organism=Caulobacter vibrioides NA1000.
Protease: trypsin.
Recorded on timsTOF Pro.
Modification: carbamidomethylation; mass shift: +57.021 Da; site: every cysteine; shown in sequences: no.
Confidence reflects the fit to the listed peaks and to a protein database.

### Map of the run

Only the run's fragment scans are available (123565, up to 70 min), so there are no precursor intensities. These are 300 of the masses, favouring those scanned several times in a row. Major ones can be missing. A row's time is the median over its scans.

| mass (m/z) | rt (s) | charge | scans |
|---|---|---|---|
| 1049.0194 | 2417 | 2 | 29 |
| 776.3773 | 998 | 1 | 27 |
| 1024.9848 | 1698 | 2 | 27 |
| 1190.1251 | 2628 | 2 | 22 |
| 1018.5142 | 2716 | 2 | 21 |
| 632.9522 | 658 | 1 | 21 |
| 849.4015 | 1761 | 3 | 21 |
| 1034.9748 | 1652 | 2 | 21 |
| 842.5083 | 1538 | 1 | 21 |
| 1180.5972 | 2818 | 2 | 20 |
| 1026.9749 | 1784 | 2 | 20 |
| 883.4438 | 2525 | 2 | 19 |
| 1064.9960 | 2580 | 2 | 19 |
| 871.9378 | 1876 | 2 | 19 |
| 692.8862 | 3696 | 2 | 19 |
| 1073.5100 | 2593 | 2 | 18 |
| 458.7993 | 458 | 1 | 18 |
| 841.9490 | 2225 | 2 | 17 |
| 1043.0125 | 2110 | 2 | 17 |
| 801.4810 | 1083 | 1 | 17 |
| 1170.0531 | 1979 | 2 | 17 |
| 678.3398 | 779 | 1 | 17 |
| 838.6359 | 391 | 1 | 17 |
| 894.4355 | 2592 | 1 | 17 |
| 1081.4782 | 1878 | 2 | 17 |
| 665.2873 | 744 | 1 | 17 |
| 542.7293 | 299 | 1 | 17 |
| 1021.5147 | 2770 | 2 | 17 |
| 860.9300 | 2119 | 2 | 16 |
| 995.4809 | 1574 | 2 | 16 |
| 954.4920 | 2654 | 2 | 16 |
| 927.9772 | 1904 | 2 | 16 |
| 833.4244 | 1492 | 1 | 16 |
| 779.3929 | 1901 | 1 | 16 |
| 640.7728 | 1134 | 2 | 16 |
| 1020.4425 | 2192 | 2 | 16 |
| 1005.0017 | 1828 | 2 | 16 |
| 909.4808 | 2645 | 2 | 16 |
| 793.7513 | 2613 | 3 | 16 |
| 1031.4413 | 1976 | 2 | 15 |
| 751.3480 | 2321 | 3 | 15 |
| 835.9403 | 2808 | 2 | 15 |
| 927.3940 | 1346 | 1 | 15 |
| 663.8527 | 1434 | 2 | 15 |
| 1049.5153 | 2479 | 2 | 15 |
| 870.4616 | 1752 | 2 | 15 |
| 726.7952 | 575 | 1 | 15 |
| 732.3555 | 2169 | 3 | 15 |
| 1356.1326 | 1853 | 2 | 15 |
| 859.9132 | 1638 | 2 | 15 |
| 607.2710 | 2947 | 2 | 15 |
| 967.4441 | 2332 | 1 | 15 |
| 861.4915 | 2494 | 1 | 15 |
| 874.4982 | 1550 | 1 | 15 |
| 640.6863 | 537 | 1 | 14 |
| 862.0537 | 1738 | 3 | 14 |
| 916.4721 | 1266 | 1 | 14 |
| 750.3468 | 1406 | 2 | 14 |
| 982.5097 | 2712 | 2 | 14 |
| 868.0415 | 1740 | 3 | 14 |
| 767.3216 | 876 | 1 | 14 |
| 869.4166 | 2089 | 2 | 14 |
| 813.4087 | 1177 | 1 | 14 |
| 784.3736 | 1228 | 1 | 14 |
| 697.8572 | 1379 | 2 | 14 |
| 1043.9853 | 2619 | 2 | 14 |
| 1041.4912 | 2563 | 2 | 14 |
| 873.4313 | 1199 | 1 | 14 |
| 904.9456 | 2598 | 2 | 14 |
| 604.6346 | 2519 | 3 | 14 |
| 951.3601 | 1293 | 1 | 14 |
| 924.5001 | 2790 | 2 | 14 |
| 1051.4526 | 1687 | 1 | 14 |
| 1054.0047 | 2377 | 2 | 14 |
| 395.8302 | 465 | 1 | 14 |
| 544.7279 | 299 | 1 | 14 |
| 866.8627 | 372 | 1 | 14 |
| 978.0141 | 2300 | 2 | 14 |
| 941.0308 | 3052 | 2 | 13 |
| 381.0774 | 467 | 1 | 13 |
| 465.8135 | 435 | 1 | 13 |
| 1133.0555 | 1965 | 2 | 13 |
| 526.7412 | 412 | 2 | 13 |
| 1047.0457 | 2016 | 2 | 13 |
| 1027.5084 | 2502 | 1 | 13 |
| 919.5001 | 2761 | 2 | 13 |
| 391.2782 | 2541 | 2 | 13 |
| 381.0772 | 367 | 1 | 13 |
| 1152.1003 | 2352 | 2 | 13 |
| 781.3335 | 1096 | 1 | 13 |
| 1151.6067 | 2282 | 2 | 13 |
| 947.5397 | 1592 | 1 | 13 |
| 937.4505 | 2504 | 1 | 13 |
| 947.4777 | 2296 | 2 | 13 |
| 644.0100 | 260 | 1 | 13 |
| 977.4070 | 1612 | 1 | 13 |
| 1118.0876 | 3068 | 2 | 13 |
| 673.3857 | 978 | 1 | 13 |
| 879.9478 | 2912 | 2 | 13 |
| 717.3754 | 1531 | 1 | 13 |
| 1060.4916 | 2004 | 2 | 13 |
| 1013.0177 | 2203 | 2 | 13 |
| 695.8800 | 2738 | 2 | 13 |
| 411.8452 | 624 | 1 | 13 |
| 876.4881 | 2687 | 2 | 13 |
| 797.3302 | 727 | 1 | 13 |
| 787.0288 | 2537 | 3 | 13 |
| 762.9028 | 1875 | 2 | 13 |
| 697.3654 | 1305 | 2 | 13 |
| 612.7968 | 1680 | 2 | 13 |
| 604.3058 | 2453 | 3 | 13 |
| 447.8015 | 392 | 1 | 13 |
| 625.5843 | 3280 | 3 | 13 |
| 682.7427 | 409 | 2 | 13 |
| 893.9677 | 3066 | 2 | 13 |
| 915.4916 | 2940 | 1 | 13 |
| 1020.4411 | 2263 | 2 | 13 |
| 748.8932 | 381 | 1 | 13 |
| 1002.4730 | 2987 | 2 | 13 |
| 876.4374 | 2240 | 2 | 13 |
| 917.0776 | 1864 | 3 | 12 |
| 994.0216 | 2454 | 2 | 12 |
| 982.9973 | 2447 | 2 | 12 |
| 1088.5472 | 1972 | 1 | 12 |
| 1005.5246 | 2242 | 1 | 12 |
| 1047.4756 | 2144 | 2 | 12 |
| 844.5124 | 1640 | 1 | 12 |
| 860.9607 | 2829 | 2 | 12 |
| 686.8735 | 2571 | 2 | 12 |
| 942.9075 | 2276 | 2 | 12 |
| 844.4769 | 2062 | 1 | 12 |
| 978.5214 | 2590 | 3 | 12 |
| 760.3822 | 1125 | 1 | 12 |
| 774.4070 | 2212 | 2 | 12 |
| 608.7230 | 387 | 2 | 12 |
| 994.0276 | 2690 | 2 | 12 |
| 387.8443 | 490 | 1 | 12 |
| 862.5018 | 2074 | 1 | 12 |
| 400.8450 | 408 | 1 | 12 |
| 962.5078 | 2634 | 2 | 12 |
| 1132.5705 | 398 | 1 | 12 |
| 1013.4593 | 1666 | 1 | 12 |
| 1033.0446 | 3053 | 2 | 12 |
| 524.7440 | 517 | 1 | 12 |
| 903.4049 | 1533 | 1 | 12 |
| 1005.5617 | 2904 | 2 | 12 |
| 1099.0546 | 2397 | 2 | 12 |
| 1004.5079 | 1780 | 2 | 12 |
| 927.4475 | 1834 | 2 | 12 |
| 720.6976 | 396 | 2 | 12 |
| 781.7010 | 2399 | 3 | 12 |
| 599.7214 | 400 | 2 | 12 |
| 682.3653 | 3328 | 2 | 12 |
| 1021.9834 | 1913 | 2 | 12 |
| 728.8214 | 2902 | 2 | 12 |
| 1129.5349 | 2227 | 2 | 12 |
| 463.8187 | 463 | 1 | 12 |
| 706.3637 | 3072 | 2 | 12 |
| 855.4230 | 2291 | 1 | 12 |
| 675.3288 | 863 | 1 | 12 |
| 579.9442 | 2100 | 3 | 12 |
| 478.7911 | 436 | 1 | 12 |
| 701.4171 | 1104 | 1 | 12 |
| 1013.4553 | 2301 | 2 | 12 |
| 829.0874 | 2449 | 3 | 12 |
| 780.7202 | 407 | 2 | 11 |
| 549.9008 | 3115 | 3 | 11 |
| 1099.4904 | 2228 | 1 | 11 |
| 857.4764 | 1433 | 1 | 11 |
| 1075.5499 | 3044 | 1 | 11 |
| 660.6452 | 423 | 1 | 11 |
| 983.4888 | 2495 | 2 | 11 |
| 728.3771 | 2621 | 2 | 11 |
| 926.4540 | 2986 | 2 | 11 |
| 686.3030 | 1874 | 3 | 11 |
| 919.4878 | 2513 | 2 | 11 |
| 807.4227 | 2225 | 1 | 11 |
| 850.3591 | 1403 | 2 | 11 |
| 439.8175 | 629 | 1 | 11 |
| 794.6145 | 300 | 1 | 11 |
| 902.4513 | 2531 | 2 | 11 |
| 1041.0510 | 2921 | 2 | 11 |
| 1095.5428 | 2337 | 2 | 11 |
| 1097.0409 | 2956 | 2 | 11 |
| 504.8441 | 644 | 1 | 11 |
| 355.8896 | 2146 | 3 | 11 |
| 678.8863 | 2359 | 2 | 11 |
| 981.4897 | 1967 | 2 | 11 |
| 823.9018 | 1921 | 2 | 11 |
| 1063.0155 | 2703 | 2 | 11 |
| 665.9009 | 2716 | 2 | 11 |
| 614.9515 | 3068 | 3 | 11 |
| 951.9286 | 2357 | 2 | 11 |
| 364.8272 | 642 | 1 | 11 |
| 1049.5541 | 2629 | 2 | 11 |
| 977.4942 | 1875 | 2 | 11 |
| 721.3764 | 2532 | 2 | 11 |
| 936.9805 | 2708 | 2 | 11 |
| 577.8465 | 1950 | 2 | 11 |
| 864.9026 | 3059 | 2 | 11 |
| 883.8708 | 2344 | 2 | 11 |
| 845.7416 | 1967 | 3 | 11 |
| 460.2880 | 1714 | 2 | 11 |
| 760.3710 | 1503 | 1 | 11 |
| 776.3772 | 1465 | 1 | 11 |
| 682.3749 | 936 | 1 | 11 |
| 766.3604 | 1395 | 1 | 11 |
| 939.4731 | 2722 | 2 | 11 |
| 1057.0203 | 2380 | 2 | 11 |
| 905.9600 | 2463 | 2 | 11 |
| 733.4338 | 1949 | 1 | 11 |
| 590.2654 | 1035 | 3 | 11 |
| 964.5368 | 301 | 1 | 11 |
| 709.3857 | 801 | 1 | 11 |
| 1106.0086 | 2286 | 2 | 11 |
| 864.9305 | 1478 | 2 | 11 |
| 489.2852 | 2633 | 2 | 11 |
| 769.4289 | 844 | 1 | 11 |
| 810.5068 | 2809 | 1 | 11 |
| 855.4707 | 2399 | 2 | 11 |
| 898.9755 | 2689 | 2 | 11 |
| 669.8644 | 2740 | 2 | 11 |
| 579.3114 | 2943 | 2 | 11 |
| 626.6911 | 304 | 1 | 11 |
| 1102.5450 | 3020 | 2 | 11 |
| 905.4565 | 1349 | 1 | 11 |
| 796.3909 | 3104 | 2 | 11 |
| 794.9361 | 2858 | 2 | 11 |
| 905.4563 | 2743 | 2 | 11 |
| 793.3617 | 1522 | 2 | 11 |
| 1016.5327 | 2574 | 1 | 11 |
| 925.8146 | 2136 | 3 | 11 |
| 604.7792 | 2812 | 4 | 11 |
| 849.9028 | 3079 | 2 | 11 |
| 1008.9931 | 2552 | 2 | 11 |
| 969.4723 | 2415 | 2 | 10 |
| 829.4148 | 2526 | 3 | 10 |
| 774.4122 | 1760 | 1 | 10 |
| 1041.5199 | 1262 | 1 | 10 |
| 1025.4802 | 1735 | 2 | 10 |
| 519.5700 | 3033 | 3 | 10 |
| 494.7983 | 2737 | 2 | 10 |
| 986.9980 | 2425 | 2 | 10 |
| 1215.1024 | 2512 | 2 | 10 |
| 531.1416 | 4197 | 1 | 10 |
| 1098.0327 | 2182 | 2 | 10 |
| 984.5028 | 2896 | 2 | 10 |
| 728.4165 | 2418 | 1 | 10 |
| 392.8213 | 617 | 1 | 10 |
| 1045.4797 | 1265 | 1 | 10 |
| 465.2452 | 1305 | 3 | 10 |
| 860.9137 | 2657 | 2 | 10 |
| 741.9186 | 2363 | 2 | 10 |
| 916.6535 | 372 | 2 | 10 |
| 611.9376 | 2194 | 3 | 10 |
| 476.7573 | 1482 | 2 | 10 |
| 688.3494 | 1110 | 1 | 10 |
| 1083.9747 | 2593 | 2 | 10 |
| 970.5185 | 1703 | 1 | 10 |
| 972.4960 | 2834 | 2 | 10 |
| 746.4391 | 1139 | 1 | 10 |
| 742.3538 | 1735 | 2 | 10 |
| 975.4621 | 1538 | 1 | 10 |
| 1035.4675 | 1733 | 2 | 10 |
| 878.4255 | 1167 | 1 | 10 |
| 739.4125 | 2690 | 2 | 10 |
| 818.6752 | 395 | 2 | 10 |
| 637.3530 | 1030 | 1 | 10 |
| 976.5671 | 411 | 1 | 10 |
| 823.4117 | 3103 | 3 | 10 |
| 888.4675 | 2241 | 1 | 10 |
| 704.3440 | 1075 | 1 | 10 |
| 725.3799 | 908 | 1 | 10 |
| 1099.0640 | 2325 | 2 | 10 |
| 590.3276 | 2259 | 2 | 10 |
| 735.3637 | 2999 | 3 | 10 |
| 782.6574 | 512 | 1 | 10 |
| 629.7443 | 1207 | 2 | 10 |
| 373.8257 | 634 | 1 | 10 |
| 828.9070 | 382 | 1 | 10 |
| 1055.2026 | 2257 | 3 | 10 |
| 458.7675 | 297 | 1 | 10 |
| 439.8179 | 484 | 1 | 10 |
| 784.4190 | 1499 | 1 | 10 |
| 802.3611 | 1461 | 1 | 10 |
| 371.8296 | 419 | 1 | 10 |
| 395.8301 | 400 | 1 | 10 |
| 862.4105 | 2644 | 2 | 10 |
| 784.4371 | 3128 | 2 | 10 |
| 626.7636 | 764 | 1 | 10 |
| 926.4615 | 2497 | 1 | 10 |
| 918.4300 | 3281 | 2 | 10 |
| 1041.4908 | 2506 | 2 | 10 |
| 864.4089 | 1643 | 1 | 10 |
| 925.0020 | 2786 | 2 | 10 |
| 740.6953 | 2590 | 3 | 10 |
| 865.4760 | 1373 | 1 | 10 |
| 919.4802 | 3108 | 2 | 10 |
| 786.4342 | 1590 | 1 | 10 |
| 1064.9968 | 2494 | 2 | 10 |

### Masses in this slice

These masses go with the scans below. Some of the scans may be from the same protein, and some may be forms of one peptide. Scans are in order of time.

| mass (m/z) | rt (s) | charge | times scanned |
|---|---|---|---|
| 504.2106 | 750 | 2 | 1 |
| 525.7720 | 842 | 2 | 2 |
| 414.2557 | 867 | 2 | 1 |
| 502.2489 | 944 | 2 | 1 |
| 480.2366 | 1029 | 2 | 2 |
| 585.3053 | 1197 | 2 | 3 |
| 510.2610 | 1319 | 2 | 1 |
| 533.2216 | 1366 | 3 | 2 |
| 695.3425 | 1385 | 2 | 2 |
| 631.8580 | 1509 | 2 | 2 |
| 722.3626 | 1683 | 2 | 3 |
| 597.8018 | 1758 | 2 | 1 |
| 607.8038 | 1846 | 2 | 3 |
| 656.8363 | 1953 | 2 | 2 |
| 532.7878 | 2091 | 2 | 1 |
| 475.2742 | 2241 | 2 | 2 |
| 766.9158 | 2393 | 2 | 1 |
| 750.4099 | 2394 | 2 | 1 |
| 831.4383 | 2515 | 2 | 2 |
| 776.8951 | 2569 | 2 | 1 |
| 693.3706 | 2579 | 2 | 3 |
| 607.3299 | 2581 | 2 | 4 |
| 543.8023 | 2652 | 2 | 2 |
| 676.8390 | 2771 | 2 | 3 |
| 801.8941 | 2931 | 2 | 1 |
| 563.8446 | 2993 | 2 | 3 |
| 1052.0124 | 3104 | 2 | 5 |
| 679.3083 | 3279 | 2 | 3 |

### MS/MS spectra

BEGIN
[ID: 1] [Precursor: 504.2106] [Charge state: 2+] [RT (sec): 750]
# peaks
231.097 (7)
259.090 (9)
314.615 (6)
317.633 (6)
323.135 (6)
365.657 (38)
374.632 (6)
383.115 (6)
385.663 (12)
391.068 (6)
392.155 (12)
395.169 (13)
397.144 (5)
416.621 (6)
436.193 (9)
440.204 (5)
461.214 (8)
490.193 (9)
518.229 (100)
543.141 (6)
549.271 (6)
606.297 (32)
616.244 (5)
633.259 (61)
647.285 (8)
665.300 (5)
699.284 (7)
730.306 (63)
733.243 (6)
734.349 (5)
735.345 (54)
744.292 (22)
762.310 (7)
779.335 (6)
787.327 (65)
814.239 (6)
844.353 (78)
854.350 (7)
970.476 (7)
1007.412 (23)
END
Shortlist:
- YGGPDGGDGGR 99%
Source protein: GTPase Obg/CgtA (cgtA, B8GYI7)
Ions assigned:
  518.23 y6
  844.35 y10
  787.33 y9
  730.31 y8
  633.26 y7
  365.66 y8++
  1007.41 parent
  385.66 y9-NH3++
  490.19 b5
  461.21 y5
  616.24 y7-NH3

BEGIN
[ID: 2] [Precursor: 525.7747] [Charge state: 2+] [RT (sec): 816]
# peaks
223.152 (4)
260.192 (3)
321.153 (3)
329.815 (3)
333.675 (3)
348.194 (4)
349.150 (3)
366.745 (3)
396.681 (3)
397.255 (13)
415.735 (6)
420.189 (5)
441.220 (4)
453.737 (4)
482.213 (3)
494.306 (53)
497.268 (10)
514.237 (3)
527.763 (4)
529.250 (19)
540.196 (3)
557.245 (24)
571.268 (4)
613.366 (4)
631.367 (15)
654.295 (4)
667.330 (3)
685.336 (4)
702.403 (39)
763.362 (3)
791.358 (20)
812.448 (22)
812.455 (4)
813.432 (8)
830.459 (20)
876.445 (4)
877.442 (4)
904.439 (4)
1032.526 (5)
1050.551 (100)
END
Shortlist:
- GYQAHPHIK 99%
Source protein: Thymidylate synthase (thyA, Q9A6H0)
Ions assigned:
  1050.55 parent
  494.31 y4
  702.40 y6
  557.25 b5
  830.46 y7
  791.36 b7
  529.25 a5
  631.37 y5
  397.26 y3
  497.27 y8++
  813.43 y7-NH3
  415.74 y7++
  420.19 b4
  904.44 b8
  654.30 b6
  876.45 a8
  349.15 b3
  763.36 a7
  321.15 a3
  260.19 y2

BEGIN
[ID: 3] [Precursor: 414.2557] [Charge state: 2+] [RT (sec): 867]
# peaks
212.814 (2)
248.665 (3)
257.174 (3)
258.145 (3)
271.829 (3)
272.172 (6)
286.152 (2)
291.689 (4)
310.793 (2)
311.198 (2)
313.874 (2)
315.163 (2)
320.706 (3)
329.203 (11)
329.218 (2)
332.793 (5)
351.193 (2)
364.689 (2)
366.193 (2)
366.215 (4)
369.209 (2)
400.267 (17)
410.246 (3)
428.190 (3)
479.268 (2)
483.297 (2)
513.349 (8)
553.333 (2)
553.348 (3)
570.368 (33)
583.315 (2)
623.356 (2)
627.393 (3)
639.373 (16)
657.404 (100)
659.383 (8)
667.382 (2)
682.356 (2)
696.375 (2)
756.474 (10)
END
Shortlist:
- AVSGIKPR 99%
Source protein: GTPase Obg/CgtA (cgtA, B8GYI7)
Ions assigned:
  657.40 y6
  570.37 y5
  400.27 y3
  329.20 y6++
  756.47 y7
  513.35 y4
  272.17 y2
  258.15 b3
  248.67 y4-NH3++
  553.35 y5-NH3
  410.25 b5-H2O
  315.16 b4

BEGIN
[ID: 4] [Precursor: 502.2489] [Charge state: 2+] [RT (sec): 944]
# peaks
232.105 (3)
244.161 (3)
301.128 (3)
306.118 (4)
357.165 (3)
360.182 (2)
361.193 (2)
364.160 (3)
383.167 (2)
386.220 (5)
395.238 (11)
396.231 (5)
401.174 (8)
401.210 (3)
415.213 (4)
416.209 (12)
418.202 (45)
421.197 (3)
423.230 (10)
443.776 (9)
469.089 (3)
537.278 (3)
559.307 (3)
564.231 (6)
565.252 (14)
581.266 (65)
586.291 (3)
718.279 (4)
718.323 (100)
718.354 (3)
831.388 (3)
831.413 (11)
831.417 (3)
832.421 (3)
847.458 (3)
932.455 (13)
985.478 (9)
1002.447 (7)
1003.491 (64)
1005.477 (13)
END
Shortlist:
- ATLHYGGER 99%
Source protein: TonB-dependent receptor (CCNA_00214, A0A0H3C421)
Ions assigned:
  718.32 y6
  581.27 y5
  1003.49 parent
  418.20 y4
  932.46 y8
  416.21 y7++
  831.41 y7
  395.24 a4
  423.23 b4
  401.17 y4-NH3
  564.23 y5-NH3
  586.29 b5
  832.42 y7 13C
  301.13 internal-HY

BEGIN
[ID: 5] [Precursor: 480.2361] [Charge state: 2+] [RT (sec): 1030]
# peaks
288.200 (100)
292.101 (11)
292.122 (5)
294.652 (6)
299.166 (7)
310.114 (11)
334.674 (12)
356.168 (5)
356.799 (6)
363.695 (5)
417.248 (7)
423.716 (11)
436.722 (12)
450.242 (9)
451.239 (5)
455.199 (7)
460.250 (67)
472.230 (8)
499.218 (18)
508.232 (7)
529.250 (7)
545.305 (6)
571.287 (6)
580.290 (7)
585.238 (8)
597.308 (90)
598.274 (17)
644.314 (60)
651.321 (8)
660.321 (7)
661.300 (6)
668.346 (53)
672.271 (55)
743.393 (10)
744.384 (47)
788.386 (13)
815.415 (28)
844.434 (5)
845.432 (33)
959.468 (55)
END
Shortlist:
- SGFAHGDIR 99%
Source protein: Acyl-CoA thioesterase II (CCNA_01877, A0A0H3C8E4)
Ions assigned:
  288.20 y2
  597.31 y5
  460.25 y4
  959.47 parent
  672.27 b7
  668.35 y6
  815.42 y7
  436.72 y8++
  334.67 y6++
  310.11 internal-HGD
  651.32 y6-NH3
  356.17 internal-FAH

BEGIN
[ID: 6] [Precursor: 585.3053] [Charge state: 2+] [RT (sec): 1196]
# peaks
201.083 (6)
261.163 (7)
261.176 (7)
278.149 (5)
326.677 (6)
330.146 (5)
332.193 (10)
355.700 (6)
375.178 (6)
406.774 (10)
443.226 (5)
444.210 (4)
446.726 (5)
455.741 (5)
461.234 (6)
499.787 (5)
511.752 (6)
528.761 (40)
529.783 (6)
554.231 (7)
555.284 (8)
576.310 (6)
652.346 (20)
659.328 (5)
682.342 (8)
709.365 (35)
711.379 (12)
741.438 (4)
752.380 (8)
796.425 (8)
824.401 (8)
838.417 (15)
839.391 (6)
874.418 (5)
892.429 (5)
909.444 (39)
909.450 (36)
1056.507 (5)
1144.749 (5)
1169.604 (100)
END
Shortlist:
- LFAEGPHAATR 99%
Source protein: TonB-dependent receptor (CCNA_00214, A0A0H3C421)
Ions assigned:
  528.76 y10++
  909.45 y9
  709.37 y7
  652.35 y6
  838.42 y8
  332.19 b3
  555.28 y5
  752.38 b7
  261.16 b2
  201.08 internal-AE
  326.68 y6++
  576.31 parent-H2O++
  461.23 b4
  278.15 y5++
  443.23 b4-H2O
  1056.51 y10
  892.43 y9-NH3

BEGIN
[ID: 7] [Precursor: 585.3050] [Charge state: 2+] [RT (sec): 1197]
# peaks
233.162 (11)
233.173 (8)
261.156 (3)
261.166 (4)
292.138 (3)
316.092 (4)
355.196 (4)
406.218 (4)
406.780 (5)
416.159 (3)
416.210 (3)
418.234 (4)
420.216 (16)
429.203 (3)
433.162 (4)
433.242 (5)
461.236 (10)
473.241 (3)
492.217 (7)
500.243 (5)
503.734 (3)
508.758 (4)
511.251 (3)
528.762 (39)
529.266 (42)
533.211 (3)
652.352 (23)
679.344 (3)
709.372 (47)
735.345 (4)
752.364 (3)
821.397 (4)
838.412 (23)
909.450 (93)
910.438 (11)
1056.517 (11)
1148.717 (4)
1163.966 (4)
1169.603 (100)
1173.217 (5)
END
Same precursor as scan 6 and at about the same time. The peaks in common include that scan's b4, b7, y6, y7, y8, y9, y10 and y10++.
Shortlist:
- LFAEGPHAATR 99%
Source protein: TonB-dependent receptor (CCNA_00214, A0A0H3C421)
Ions assigned:
  1169.60 parent
  909.45 y9
  709.37 y7
  529.27 y10++ 13C
  528.76 y10++
  838.41 y8
  652.35 y6
  233.16 a2
  1056.52 y10
  461.24 b4
  433.24 a4
  500.24 b5-H2O
  418.23 y4
  355.20 y7++
  821.40 y8-NH3
  261.16 b2
  752.36 b7
  292.14 internal-GPH

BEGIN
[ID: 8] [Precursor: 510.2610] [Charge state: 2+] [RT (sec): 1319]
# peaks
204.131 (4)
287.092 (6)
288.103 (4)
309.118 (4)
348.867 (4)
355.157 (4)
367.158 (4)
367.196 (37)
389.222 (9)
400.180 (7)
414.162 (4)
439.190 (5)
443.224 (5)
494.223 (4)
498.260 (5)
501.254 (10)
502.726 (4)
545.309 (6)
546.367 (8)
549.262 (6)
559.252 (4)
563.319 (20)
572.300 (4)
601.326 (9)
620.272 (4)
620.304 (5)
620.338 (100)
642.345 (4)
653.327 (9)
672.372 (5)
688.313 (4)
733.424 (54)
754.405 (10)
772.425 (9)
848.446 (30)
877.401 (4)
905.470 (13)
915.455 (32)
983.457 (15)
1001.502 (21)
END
Shortlist:
- NGDLGPVYGK 99%
Source protein: Thymidylate synthase (thyA, Q9A6H0)
Ions assigned:
  620.34 y6
  733.42 y7
  367.20 y3
  848.45 y8
  563.32 y5
  905.47 y9
  501.25 parent-H2O++
  653.33 b7
  400.18 b4
  439.19 b5-H2O
  204.13 y2

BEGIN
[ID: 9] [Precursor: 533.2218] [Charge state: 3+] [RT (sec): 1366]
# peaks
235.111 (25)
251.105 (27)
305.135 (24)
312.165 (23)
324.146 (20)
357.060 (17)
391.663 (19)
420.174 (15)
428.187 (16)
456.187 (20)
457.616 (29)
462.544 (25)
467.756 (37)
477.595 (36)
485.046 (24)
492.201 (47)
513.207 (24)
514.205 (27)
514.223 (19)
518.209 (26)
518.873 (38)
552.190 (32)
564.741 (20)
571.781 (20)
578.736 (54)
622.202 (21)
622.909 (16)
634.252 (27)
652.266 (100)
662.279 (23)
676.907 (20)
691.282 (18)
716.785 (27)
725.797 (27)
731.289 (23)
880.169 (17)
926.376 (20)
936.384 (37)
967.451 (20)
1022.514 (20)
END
Shortlist:
- FSGGHADYTHTEFE 60%
Source protein: TonB-dependent receptor (CCNA_00214, A0A0H3C421), if the peptide is right
Ions assigned:
  652.27 b12++
  578.74 b11-H2O++
  936.38 b9
  725.80 b13++
  716.79 y13-H2O++
  235.11 b2
  662.28 y5
  926.38 y7

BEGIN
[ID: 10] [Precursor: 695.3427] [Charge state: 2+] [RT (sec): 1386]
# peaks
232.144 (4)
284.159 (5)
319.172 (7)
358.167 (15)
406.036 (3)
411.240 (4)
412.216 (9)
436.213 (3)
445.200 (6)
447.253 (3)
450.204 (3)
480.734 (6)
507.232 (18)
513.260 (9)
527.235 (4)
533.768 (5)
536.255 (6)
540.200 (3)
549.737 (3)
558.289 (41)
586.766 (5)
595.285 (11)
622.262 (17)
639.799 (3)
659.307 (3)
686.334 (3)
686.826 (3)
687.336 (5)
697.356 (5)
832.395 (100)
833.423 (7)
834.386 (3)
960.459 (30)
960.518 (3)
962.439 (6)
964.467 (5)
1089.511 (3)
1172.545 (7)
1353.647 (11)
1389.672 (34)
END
Shortlist:
- ISTQQPIDGMSGR 99%
Source protein: TonB-dependent receptor (CCNA_00214, A0A0H3C421)
Ions assigned:
  832.40 y8
  558.29 b5
  1389.67 parent
  960.46 y9
  507.23 y5
  622.26 y6
  595.29 y11++
  412.22 b4-H2O
  319.17 y3
  1172.55 y11-NH3
  480.73 y9++
  536.26 y10-NH3++
  284.16 b3-H2O
  586.77 y11-NH3++
  232.14 y2
  686.33 parent-H2O++
  686.83 parent-NH3++

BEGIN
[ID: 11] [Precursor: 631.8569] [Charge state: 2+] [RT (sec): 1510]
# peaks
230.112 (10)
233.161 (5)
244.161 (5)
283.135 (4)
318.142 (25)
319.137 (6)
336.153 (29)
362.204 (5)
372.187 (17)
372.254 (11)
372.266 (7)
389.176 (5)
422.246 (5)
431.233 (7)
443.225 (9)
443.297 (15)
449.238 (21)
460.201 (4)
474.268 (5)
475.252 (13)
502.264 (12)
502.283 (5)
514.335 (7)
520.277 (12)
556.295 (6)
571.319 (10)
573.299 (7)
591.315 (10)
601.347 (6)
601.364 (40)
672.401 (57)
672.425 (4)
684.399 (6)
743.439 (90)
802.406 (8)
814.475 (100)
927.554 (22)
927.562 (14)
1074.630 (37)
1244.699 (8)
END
Shortlist:
- STFLAAASAAKPK 99%
Source protein: GTPase Obg/CgtA (cgtA, B8GYI7)
Ions assigned:
  814.48 y9
  743.44 y8
  672.40 y7
  601.36 y6
  1074.63 y11
  336.15 b3
  318.14 b3-H2O
  449.24 b4
  443.30 y4
  927.56 y10
  520.28 b5
  502.26 b5-H2O
  591.32 b6
  230.11 internal-AAS
  802.41 b9-H2O
  514.34 y5
  573.30 b6-H2O
  372.27 y3
  431.23 b4-H2O
  362.20 internal-TFL
  244.16 y2

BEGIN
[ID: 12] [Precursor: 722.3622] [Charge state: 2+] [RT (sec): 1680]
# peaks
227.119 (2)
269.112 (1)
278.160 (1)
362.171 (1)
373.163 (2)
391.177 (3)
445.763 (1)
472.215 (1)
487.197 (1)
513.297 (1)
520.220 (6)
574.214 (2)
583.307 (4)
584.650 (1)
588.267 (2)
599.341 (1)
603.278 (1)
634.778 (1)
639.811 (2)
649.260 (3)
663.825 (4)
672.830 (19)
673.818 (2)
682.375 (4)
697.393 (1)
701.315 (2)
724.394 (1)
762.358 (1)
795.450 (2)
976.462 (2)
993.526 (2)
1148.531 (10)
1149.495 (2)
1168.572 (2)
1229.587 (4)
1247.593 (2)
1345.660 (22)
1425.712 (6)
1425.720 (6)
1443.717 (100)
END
Shortlist:
- VPVGTEVLEEDKE 99%
Source protein: GTPase Obg/CgtA (cgtA, B8GYI7)
Ions assigned:
  1443.72 parent
  672.83 y12++
  1148.53 y10
  520.22 y4
  682.38 b7
  663.83 y12-H2O++
  1229.59 y11-H2O
  583.31 b6
  649.26 y5
  391.18 y3
  1247.59 y11
  1168.57 b11
  373.16 y6-NH3++
  795.45 b8
  762.36 y6

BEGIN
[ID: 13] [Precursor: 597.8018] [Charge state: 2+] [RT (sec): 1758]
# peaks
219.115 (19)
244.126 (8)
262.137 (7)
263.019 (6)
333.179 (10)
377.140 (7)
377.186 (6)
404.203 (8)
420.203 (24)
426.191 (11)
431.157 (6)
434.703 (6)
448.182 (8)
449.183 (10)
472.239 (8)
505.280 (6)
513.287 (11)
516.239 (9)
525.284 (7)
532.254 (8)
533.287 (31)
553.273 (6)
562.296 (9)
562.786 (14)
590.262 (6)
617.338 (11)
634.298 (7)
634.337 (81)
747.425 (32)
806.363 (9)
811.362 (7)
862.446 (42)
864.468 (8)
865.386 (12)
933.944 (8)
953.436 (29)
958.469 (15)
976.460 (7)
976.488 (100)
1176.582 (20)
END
Shortlist:
- AFNDITLSADK 99%
Source protein: GAF domain-containing protein (CCNA_02362, A0A0H3CA94)
Ions assigned:
  976.49 y9
  634.34 y6
  862.45 b8
  747.43 y7
  533.29 y5
  420.20 y4
  219.12 b2
  958.47 y9-H2O
  333.18 y3
  562.30 y10++
  448.18 b4
  244.13 y2-H2O
  262.14 y2
  431.16 b4-NH3
  553.27 y10-H2O++

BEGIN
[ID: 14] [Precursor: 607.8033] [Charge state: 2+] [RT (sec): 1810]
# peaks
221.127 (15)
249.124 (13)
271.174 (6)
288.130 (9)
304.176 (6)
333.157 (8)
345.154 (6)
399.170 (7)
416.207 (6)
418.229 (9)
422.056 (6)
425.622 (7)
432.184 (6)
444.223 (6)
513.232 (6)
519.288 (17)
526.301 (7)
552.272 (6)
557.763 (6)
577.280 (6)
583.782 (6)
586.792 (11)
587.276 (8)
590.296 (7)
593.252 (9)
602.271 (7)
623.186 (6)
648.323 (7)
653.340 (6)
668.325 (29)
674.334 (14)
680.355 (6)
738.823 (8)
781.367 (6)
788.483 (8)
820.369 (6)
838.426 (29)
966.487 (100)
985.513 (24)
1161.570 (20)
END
Shortlist:
- TFGAGLSYVGDK 75%
Source protein: TonB-dependent receptor (CCNA_00214, A0A0H3C421), if the peptide is right
Ions assigned:
  966.49 y10
  838.43 y8
  668.33 y6
  221.13 a2
  249.12 b2
  418.23 y4
  288.13 b3-H2O
  333.16 internal-FGAG

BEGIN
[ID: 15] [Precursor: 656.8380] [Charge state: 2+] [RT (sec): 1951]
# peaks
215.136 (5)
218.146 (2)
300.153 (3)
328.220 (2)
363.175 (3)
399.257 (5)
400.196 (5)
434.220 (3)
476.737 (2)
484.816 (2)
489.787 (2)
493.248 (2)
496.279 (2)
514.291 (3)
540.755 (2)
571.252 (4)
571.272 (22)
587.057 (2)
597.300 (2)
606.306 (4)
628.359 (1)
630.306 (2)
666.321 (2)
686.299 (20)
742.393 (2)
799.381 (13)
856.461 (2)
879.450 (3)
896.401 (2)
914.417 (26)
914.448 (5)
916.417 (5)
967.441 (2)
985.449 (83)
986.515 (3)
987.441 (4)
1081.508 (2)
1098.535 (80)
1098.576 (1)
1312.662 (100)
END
Shortlist:
- TLIADLDHAGMR 99%
Source protein: GTPase Obg/CgtA (cgtA, B8GYI7)
Ions assigned:
  1312.66 parent
  985.45 y9
  1098.54 y10
  914.42 y8
  571.27 y5
  686.30 y6
  799.38 y7
  215.14 b2
  399.26 b4
  400.20 y7++
  606.31 y11++
  879.45 b8
  300.15 internal-IAD
  363.18 y3
  514.29 b5
  434.22 y4
  496.28 b5-H2O
  597.30 y11-H2O++
  967.44 y9-H2O
  540.76 y10-H2O++
  896.40 y8-H2O
  328.22 b3
  742.39 b7
  1081.51 y10-NH3

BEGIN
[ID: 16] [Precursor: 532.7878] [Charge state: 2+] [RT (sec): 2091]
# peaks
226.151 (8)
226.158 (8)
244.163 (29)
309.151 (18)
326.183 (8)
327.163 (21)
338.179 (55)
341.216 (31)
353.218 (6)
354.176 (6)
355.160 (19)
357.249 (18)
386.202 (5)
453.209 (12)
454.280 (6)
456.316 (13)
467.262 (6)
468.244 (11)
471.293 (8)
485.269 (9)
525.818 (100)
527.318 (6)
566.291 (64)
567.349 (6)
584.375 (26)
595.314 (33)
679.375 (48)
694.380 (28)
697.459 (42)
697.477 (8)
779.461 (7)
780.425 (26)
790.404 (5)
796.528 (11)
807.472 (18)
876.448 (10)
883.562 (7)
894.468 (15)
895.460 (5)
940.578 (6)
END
Shortlist:
- GLNTLIDYR 99%
Source protein: GTPase Obg/CgtA (cgtA, B8GYI7)
Ions assigned:
  566.29 y4
  338.18 y2
  679.38 y5
  780.43 y6
  894.47 y7
  453.21 y3
  876.45 y7-H2O
  386.20 b4

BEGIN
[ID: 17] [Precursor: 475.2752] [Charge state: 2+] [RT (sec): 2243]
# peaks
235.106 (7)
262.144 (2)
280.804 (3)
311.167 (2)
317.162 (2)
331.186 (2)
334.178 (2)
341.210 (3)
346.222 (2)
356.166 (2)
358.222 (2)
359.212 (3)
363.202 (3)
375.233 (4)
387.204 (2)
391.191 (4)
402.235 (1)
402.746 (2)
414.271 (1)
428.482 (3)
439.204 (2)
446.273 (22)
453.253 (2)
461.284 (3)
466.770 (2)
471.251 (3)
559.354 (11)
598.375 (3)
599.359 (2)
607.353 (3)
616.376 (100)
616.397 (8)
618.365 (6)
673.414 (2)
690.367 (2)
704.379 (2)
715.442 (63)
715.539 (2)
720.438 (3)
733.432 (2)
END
Shortlist:
- SFVGLALSR 99%
Source protein: TonB-dependent receptor (CCNA_00214, A0A0H3C421)
Ions assigned:
  616.38 y6
  715.44 y7
  446.27 y4
  559.35 y5
  235.11 b2
  391.19 b4
  375.23 y3
  363.20 a4
  598.38 y6-H2O
  599.36 y6-NH3
  358.22 y7++
  334.18 b3
  466.77 parent-NH3++

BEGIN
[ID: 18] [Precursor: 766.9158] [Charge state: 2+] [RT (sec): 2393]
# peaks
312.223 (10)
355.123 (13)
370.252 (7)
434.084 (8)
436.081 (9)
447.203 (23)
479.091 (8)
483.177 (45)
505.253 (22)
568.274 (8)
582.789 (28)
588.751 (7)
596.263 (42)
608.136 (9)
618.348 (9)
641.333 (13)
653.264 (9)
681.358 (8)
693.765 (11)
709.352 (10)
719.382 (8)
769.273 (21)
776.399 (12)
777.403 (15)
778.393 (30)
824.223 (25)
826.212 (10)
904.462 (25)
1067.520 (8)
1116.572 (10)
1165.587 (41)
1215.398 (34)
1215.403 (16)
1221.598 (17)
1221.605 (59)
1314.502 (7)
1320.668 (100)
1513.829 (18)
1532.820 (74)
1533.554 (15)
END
Shortlist:
- LVVGPYQGTLGCLR 99%
Source protein: GAF domain-containing protein (CCNA_02362, A0A0H3CA94)
Ions assigned:
  1320.67 y12
  1532.82 parent
  1221.61 y11
  582.79 y10++
  904.46 y8
  505.25 y4
  776.40 y7
  312.22 b3
  618.35 y5
  719.38 y6
  1067.52 y9

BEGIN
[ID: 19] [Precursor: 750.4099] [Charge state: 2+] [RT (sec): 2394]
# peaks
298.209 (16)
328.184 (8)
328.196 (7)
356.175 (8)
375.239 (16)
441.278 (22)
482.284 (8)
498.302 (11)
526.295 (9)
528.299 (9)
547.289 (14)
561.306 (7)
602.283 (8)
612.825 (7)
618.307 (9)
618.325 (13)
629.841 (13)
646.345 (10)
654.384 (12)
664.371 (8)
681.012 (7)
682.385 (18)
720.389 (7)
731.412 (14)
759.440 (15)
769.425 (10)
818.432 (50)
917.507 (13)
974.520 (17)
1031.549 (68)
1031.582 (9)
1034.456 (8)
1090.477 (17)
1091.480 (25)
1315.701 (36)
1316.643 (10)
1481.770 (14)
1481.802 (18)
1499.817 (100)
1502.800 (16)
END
Shortlist:
- ALGGGLGGVSLDNTLR 99%
Source protein: Acyl-CoA thioesterase II (CCNA_01877, A0A0H3C8E4)
Ions assigned:
  1499.82 parent
  1031.55 y10
  818.43 y7
  1315.70 y14
  682.39 b9
  974.52 y9
  731.41 y6
  917.51 y8
  629.84 y13++
  618.33 y5
  498.30 a7
  769.43 b10
  526.30 b7
  664.37 b9-H2O

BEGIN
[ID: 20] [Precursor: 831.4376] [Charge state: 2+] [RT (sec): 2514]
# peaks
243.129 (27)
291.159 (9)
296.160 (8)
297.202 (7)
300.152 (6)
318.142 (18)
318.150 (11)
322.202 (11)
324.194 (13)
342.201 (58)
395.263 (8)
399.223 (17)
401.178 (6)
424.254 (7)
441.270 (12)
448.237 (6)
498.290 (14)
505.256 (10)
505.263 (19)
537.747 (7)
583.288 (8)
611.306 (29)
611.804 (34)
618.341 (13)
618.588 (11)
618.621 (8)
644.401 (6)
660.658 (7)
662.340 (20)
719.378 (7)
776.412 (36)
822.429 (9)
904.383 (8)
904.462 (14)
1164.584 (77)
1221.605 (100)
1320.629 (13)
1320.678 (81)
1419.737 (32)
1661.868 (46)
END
Relative to scan 18, this peptide measures about 129.04 Da heavier. The peaks in common include that scan's y4, y5, y6, y7, y8, y11 and y12. Shifted by that mass: that scan's b3 to 441.27 (b4 here).
Shortlist:
- ELVVGPYQGTLGCLR 99%
Source protein: GAF domain-containing protein (CCNA_02362, A0A0H3CA94)
Ions assigned:
  1221.61 y11
  1320.68 y12
  1164.58 y10
  342.20 b3
  1661.87 parent
  776.41 y7
  611.80 y11++ 13C
  1419.74 y13
  611.31 y11++
  498.29 b5
  904.46 y8
  618.34 y5
  324.19 b3-H2O
  441.27 b4
  505.26 y4
  822.43 parent-H2O++
  719.38 y6
  448.24 y3

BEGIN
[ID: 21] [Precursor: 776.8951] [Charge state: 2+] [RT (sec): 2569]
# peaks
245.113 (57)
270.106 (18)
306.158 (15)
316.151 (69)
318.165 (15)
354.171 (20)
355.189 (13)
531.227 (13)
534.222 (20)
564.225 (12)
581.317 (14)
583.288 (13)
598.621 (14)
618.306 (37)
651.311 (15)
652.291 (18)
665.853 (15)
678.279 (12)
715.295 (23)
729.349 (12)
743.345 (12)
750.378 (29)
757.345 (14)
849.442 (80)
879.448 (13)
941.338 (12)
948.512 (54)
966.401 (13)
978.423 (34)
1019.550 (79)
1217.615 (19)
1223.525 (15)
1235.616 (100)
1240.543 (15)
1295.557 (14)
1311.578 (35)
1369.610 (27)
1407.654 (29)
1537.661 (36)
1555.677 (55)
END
Shortlist:
- APGQPAEVVVADTLGE 90%
Source protein: 3-deoxy-D-manno-octulosonic acid transferase (CCNA_00304, A0A0H3C6H2)
Ions assigned:
  1235.62 b13
  849.44 b9
  1019.55 b11
  948.51 b10
  750.38 b8
  354.17 b4
  1217.62 b13-H2O
  318.17 y3
  651.31 b7

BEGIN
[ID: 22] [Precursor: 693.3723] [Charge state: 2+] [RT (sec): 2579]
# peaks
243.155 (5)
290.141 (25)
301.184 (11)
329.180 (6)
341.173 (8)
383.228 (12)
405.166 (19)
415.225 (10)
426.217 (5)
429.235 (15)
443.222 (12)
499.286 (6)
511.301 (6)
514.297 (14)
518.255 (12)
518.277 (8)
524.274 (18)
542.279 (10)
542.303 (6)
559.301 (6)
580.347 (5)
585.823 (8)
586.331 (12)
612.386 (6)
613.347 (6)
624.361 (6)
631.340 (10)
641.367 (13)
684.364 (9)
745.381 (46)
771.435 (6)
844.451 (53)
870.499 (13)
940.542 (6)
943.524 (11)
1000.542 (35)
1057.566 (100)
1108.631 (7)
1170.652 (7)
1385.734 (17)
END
Shortlist:
- GSAIGGVVNIIDDR 99%
Source protein: TonB-dependent receptor (CCNA_00214, A0A0H3C421)
Ions assigned:
  1057.57 y10
  844.45 y7
  745.38 y6
  1000.54 y9
  290.14 y2
  405.17 y3
  524.27 b7-H2O
  1385.73 parent
  514.30 a7
  641.37 b8
  518.26 y4
  443.22 b6
  301.18 a4
  943.52 y8
  631.34 y5
  684.36 parent-H2O++
  585.82 y11++
  1170.65 y11
  329.18 b4
  542.30 b7

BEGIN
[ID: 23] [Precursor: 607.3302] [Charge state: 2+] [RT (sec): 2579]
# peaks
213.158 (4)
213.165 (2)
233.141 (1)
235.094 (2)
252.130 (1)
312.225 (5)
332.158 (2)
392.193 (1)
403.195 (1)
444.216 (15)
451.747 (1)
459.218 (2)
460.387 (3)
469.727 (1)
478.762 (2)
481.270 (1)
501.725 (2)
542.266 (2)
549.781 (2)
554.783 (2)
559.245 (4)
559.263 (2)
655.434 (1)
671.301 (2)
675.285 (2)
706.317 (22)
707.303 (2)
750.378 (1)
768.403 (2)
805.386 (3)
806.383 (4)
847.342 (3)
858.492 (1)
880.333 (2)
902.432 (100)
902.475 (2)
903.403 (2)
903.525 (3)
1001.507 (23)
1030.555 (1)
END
Shortlist:
- IVVPVFDPDGR 99%
Source protein: GAF domain-containing protein (CCNA_02362, A0A0H3CA94)
Ions assigned:
  902.43 y8
  1001.51 y9
  706.32 y6
  444.22 y4
  312.23 b3
  559.25 y5
  213.16 b2
  805.39 y7
  671.30 internal-PVFDPD
  403.20 y7++

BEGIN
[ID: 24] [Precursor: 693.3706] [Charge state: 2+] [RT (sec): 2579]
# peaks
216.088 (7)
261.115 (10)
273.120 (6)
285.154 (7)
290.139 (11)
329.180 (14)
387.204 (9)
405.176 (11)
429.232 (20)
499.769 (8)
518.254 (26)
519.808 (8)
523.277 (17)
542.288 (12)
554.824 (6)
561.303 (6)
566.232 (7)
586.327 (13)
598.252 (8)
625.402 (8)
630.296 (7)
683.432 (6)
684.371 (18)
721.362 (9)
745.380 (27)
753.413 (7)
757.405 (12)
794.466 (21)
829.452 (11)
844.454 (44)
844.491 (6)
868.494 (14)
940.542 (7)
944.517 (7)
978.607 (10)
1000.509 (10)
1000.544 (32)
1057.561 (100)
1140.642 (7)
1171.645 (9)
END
The same precursor as scan 22 and at about the same time. Recurring here: scan 22's b4, y3, y4, y6, y7, y9 and y10.
Shortlist:
- GSAIGGVVNIIDDR 90%
Source protein: TonB-dependent receptor (CCNA_00214, A0A0H3C421)
Ions assigned:
  1057.56 y10
  844.45 y7
  1000.54 y9
  745.38 y6
  518.25 y4
  684.37 parent-H2O++
  868.49 b10
  329.18 b4
  542.29 b7
  405.18 y3
  273.12 y2-NH3

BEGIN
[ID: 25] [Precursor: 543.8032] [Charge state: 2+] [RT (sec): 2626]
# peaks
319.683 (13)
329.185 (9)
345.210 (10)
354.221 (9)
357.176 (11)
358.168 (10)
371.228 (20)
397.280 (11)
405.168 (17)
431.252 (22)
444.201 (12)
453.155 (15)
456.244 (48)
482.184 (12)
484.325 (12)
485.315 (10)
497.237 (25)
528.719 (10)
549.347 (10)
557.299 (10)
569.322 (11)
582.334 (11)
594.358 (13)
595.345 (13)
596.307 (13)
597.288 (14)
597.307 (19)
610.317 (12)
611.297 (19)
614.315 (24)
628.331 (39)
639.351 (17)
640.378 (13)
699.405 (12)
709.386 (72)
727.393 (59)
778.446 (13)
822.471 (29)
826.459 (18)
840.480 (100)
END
Shortlist:
- VIDQISALVE 98%
Source protein: Thymidylate synthase (thyA, Q9A6H0)
Ions assigned:
  840.48 b8
  709.39 b7-H2O
  727.39 b7
  456.24 b4
  822.47 b8-H2O
  431.25 y4
  371.23 internal-SALV
  699.41 a7
  357.18 internal-IDQ
  569.32 b5

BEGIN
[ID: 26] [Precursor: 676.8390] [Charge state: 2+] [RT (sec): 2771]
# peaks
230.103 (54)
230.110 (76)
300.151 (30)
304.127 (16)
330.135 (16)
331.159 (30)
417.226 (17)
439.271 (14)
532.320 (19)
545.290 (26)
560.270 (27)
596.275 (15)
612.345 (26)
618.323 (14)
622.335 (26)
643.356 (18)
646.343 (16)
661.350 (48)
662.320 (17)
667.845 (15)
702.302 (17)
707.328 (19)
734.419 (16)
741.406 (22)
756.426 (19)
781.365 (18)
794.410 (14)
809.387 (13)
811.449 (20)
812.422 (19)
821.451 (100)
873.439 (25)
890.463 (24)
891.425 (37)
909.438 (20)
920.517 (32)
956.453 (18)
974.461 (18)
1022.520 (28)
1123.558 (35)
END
Shortlist:
- IADYPFTTLTPN 99%
Source protein: GTPase Obg/CgtA (cgtA, B8GYI7)
Ions assigned:
  230.11 y2
  661.35 internal-PFTTLT
  891.43 b8-H2O
  1123.56 b10
  300.15 b3
  331.16 y3
  1022.52 b9
  560.27 b5
  545.29 y5
  873.44 y8-NH3
  890.46 y8
  909.44 b8
  707.33 b6
  646.34 y6
  667.85 parent-H2O++

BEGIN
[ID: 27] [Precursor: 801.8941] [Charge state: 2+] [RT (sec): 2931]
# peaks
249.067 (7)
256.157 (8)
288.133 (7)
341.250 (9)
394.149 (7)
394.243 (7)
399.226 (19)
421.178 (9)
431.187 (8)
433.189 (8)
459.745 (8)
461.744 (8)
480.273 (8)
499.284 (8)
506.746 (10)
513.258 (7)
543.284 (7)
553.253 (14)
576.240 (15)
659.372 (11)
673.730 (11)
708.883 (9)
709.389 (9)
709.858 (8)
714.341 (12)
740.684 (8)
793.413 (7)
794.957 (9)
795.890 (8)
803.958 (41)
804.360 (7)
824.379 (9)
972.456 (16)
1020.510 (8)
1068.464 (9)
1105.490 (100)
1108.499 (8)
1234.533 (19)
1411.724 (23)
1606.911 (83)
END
Shortlist:
- VVGLEPGEFVHTFGD 60%
Source protein: Thymidylate synthase (thyA, Q9A6H0), if the peptide is right
Ions assigned:
  1105.49 y10
  1234.53 y11
  399.23 internal-VGLE
  576.24 y5
  553.25 y10++
  421.18 y4-H2O
  480.27 b5-H2O
  804.36 y7-H2O

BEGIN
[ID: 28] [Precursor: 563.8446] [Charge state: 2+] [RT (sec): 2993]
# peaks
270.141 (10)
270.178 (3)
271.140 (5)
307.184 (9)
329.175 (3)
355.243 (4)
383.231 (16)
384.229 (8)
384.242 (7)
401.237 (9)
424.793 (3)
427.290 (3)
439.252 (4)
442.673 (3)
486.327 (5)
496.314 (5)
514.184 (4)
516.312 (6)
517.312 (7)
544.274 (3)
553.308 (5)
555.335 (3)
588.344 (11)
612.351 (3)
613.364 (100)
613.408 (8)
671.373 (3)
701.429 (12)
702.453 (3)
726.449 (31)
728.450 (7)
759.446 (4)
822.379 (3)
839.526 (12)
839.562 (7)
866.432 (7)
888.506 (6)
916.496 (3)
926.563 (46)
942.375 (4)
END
Shortlist:
- SLSILPLVER 99%
Source protein: 3-deoxy-D-manno-octulosonic acid transferase (CCNA_00304, A0A0H3C6H2)
Ions assigned:
  613.36 y5
  926.56 y8
  726.45 y6
  383.23 b4-H2O
  839.53 y7
  270.14 b3-H2O
  307.18 y5++
  401.24 b4
  516.31 y4
  496.31 b5-H2O
  439.25 internal-PLVE
  427.29 internal-LSIL
  555.34 parent-NH3++

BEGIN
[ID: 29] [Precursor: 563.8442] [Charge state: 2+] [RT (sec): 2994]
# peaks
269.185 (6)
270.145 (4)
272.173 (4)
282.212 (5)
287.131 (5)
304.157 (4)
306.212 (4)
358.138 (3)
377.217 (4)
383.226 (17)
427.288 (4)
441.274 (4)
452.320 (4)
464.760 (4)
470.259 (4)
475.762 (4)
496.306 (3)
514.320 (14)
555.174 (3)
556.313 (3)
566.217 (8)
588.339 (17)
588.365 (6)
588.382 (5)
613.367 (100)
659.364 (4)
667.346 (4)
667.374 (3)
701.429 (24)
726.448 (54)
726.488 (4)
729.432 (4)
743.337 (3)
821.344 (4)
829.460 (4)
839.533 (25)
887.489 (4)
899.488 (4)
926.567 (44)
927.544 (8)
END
The same precursor as scan 28 and at about the same time. Shared peaks include that scan's y5, y6, y7 and y8.
Shortlist:
- SLSILPLVER 99%
Source protein: 3-deoxy-D-manno-octulosonic acid transferase (CCNA_00304, A0A0H3C6H2)
Ions assigned:
  613.37 y5
  726.45 y6
  926.57 y8
  839.53 y7
  383.23 b4-H2O
  514.32 b5
  287.13 y2-NH3
  427.29 internal-LSIL
  304.16 y2
  270.15 b3-H2O
  496.31 b5-H2O

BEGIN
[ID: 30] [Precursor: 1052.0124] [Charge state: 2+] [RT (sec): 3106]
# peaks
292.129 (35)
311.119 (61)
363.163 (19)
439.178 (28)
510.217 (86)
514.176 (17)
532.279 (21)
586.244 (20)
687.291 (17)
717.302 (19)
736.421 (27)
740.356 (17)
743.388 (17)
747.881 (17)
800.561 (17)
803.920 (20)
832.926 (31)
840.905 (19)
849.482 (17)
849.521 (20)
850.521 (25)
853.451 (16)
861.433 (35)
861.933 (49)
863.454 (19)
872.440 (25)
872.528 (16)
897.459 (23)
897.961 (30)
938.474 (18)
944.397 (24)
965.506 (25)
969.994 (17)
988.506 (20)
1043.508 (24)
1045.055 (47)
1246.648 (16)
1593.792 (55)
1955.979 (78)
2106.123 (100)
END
Shortlist:
- SATLIHLIDATQDDVAGAYE 90%
Source protein: GTPase Obg/CgtA (cgtA, B8GYI7)
Ions assigned:
  510.22 y5
  1955.98 b19
  311.12 y2
  1593.79 b15
  861.93 b17++ 13C
  292.13 internal-GAY
  861.43 b17++
  832.93 b16++
  439.18 y4
  736.42 b7
  1043.51 parent-NH3++
  849.52 b8
  363.16 internal-AGAY
  747.88 b14++
  969.99 b19-NH3++
  1246.65 b12-H2O

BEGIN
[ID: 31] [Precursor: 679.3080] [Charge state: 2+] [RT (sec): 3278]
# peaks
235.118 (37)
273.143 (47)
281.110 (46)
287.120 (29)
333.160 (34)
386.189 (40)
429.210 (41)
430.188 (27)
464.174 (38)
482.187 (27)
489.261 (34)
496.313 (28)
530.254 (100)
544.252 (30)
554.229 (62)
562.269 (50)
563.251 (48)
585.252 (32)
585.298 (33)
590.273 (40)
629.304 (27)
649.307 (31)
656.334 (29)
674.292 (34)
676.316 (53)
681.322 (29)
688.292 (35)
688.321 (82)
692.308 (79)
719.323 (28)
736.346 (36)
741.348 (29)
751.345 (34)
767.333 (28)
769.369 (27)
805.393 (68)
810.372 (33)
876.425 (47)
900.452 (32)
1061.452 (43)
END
Shortlist:
- MATVASMLANSFD 80%
Source protein: GAF domain-containing protein (CCNA_02362, A0A0H3CA94), if the peptide is right
Ions assigned:
  692.31 b7
  805.39 b8
  876.43 b9
  281.11 y2
  464.17 y4-H2O
  674.29 b7-H2O
  482.19 y4

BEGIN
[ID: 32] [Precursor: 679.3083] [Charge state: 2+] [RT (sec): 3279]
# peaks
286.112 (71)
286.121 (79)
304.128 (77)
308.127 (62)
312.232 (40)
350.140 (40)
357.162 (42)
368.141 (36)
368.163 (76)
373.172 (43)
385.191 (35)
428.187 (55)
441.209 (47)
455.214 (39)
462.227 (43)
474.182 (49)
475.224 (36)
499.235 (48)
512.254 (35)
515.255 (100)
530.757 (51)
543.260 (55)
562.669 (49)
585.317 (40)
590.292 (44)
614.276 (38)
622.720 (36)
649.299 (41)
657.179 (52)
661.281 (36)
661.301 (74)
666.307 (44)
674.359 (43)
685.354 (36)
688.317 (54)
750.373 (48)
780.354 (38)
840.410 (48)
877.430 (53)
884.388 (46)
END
Shortlist:
- MATVASMLANSFD 70%
Source protein: GAF domain-containing protein (CCNA_02362, A0A0H3CA94), if the peptide is right
Ions assigned:
  286.12 b3-H2O
  304.13 b3
  543.26 b6-H2O
  884.39 y8
  666.31 y6
  350.14 y3-H2O
  368.14 y3
  385.19 b4-H2O

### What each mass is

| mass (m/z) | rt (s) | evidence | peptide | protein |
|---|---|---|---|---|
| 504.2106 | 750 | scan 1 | YGGPDGGDGGR | cgtA |
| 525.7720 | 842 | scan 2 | GYQAHPHIK | thyA |
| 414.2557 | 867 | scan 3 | AVSGIKPR | cgtA |
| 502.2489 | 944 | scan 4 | ATLHYGGER | TonB-dependent receptor (A0A0H3C421) |
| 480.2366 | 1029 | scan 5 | SGFAHGDIR | Acyl-CoA thioesterase II (A0A0H3C8E4) |
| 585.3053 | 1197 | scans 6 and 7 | LFAEGPHAATR | TonB-dependent receptor (A0A0H3C421) |
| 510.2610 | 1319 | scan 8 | NGDLGPVYGK | thyA |
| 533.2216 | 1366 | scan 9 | FSGGHADYTHTEFE (uncertain) | TonB-dependent receptor (A0A0H3C421), if the peptide is right |
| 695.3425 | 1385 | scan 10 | ISTQQPIDGMSGR | TonB-dependent receptor (A0A0H3C421) |
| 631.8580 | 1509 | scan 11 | STFLAAASAAKPK | cgtA |
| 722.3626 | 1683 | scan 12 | VPVGTEVLEEDKE | cgtA |
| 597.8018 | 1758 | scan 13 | AFNDITLSADK | GAF domain-containing protein (A0A0H3CA94) |
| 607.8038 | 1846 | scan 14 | TFGAGLSYVGDK (uncertain) | TonB-dependent receptor (A0A0H3C421), if the peptide is right |
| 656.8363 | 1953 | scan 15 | TLIADLDHAGMR | cgtA |
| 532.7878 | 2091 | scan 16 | GLNTLIDYR | cgtA |
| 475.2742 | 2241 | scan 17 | SFVGLALSR | TonB-dependent receptor (A0A0H3C421) |
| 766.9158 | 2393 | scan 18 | LVVGPYQGTLGCLR | GAF domain-containing protein (A0A0H3CA94) |
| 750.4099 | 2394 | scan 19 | ALGGGLGGVSLDNTLR | Acyl-CoA thioesterase II (A0A0H3C8E4) |
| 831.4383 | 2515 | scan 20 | ELVVGPYQGTLGCLR | GAF domain-containing protein (A0A0H3CA94) |
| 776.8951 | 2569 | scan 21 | APGQPAEVVVADTLGE | 3-deoxy-D-manno-octulosonic acid transferase (A0A0H3C6H2) |
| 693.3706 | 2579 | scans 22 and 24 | GSAIGGVVNIIDDR | TonB-dependent receptor (A0A0H3C421) |
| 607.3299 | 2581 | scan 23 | IVVPVFDPDGR | GAF domain-containing protein (A0A0H3CA94) |
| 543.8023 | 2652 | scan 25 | VIDQISALVE | thyA |
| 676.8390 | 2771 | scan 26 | IADYPFTTLTPN | cgtA |
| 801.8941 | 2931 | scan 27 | VVGLEPGEFVHTFGD (uncertain) | thyA, if the peptide is right |
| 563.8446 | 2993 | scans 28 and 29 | SLSILPLVER | 3-deoxy-D-manno-octulosonic acid transferase (A0A0H3C6H2) |
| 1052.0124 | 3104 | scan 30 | SATLIHLIDATQDDVAGAYE | cgtA |
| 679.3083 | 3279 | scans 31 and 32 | MATVASMLANSFD (uncertain) | GAF domain-containing protein (A0A0H3CA94), if the peptide is right |

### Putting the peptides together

- Scans 1, 3, 11, 12, 15, 16, 26 and 30: 8 peptides of GTPase Obg/CgtA (cgtA, B8GYI7). These scans cover residues 31-41, 52-60, 90-114, 173-197, 238-257 and 299-306 of its 354 residues.
- Scans 2, 8 and 25: 3 peptides of Thymidylate synthase (thyA, Q9A6H0). These scans cover residues 103-112, 124-133 and 266-274 of its 279 residues. Scan 27 may belong here too.
- Scans 4, 6, 7, 10, 17, 22 and 24: 5 peptides of TonB-dependent receptor (CCNA_00214, A0A0H3C421). These scans cover residues 151-177, 448-456, 466-476 and 495-503 of its 681 residues. Scans 9 and 14 may belong here too.
- Scans 5 and 19: 2 peptides of Acyl-CoA thioesterase II (CCNA_01877, A0A0H3C8E4). These scans cover residues 217-232 and 253-261 of its 286 residues.
- Scans 13, 18, 20 and 23: 4 peptides of GAF domain-containing protein (CCNA_02362, A0A0H3CA94). These scans cover residues 4-14, 68-82 and 122-132 of its 164 residues. Scans 31 and 32 may belong here too.
- Scans 21, 28 and 29: 2 peptides of 3-deoxy-D-manno-octulosonic acid transferase (CCNA_00304, A0A0H3C6H2). These scans cover residues 75-84 and 300-315 of its 425 residues.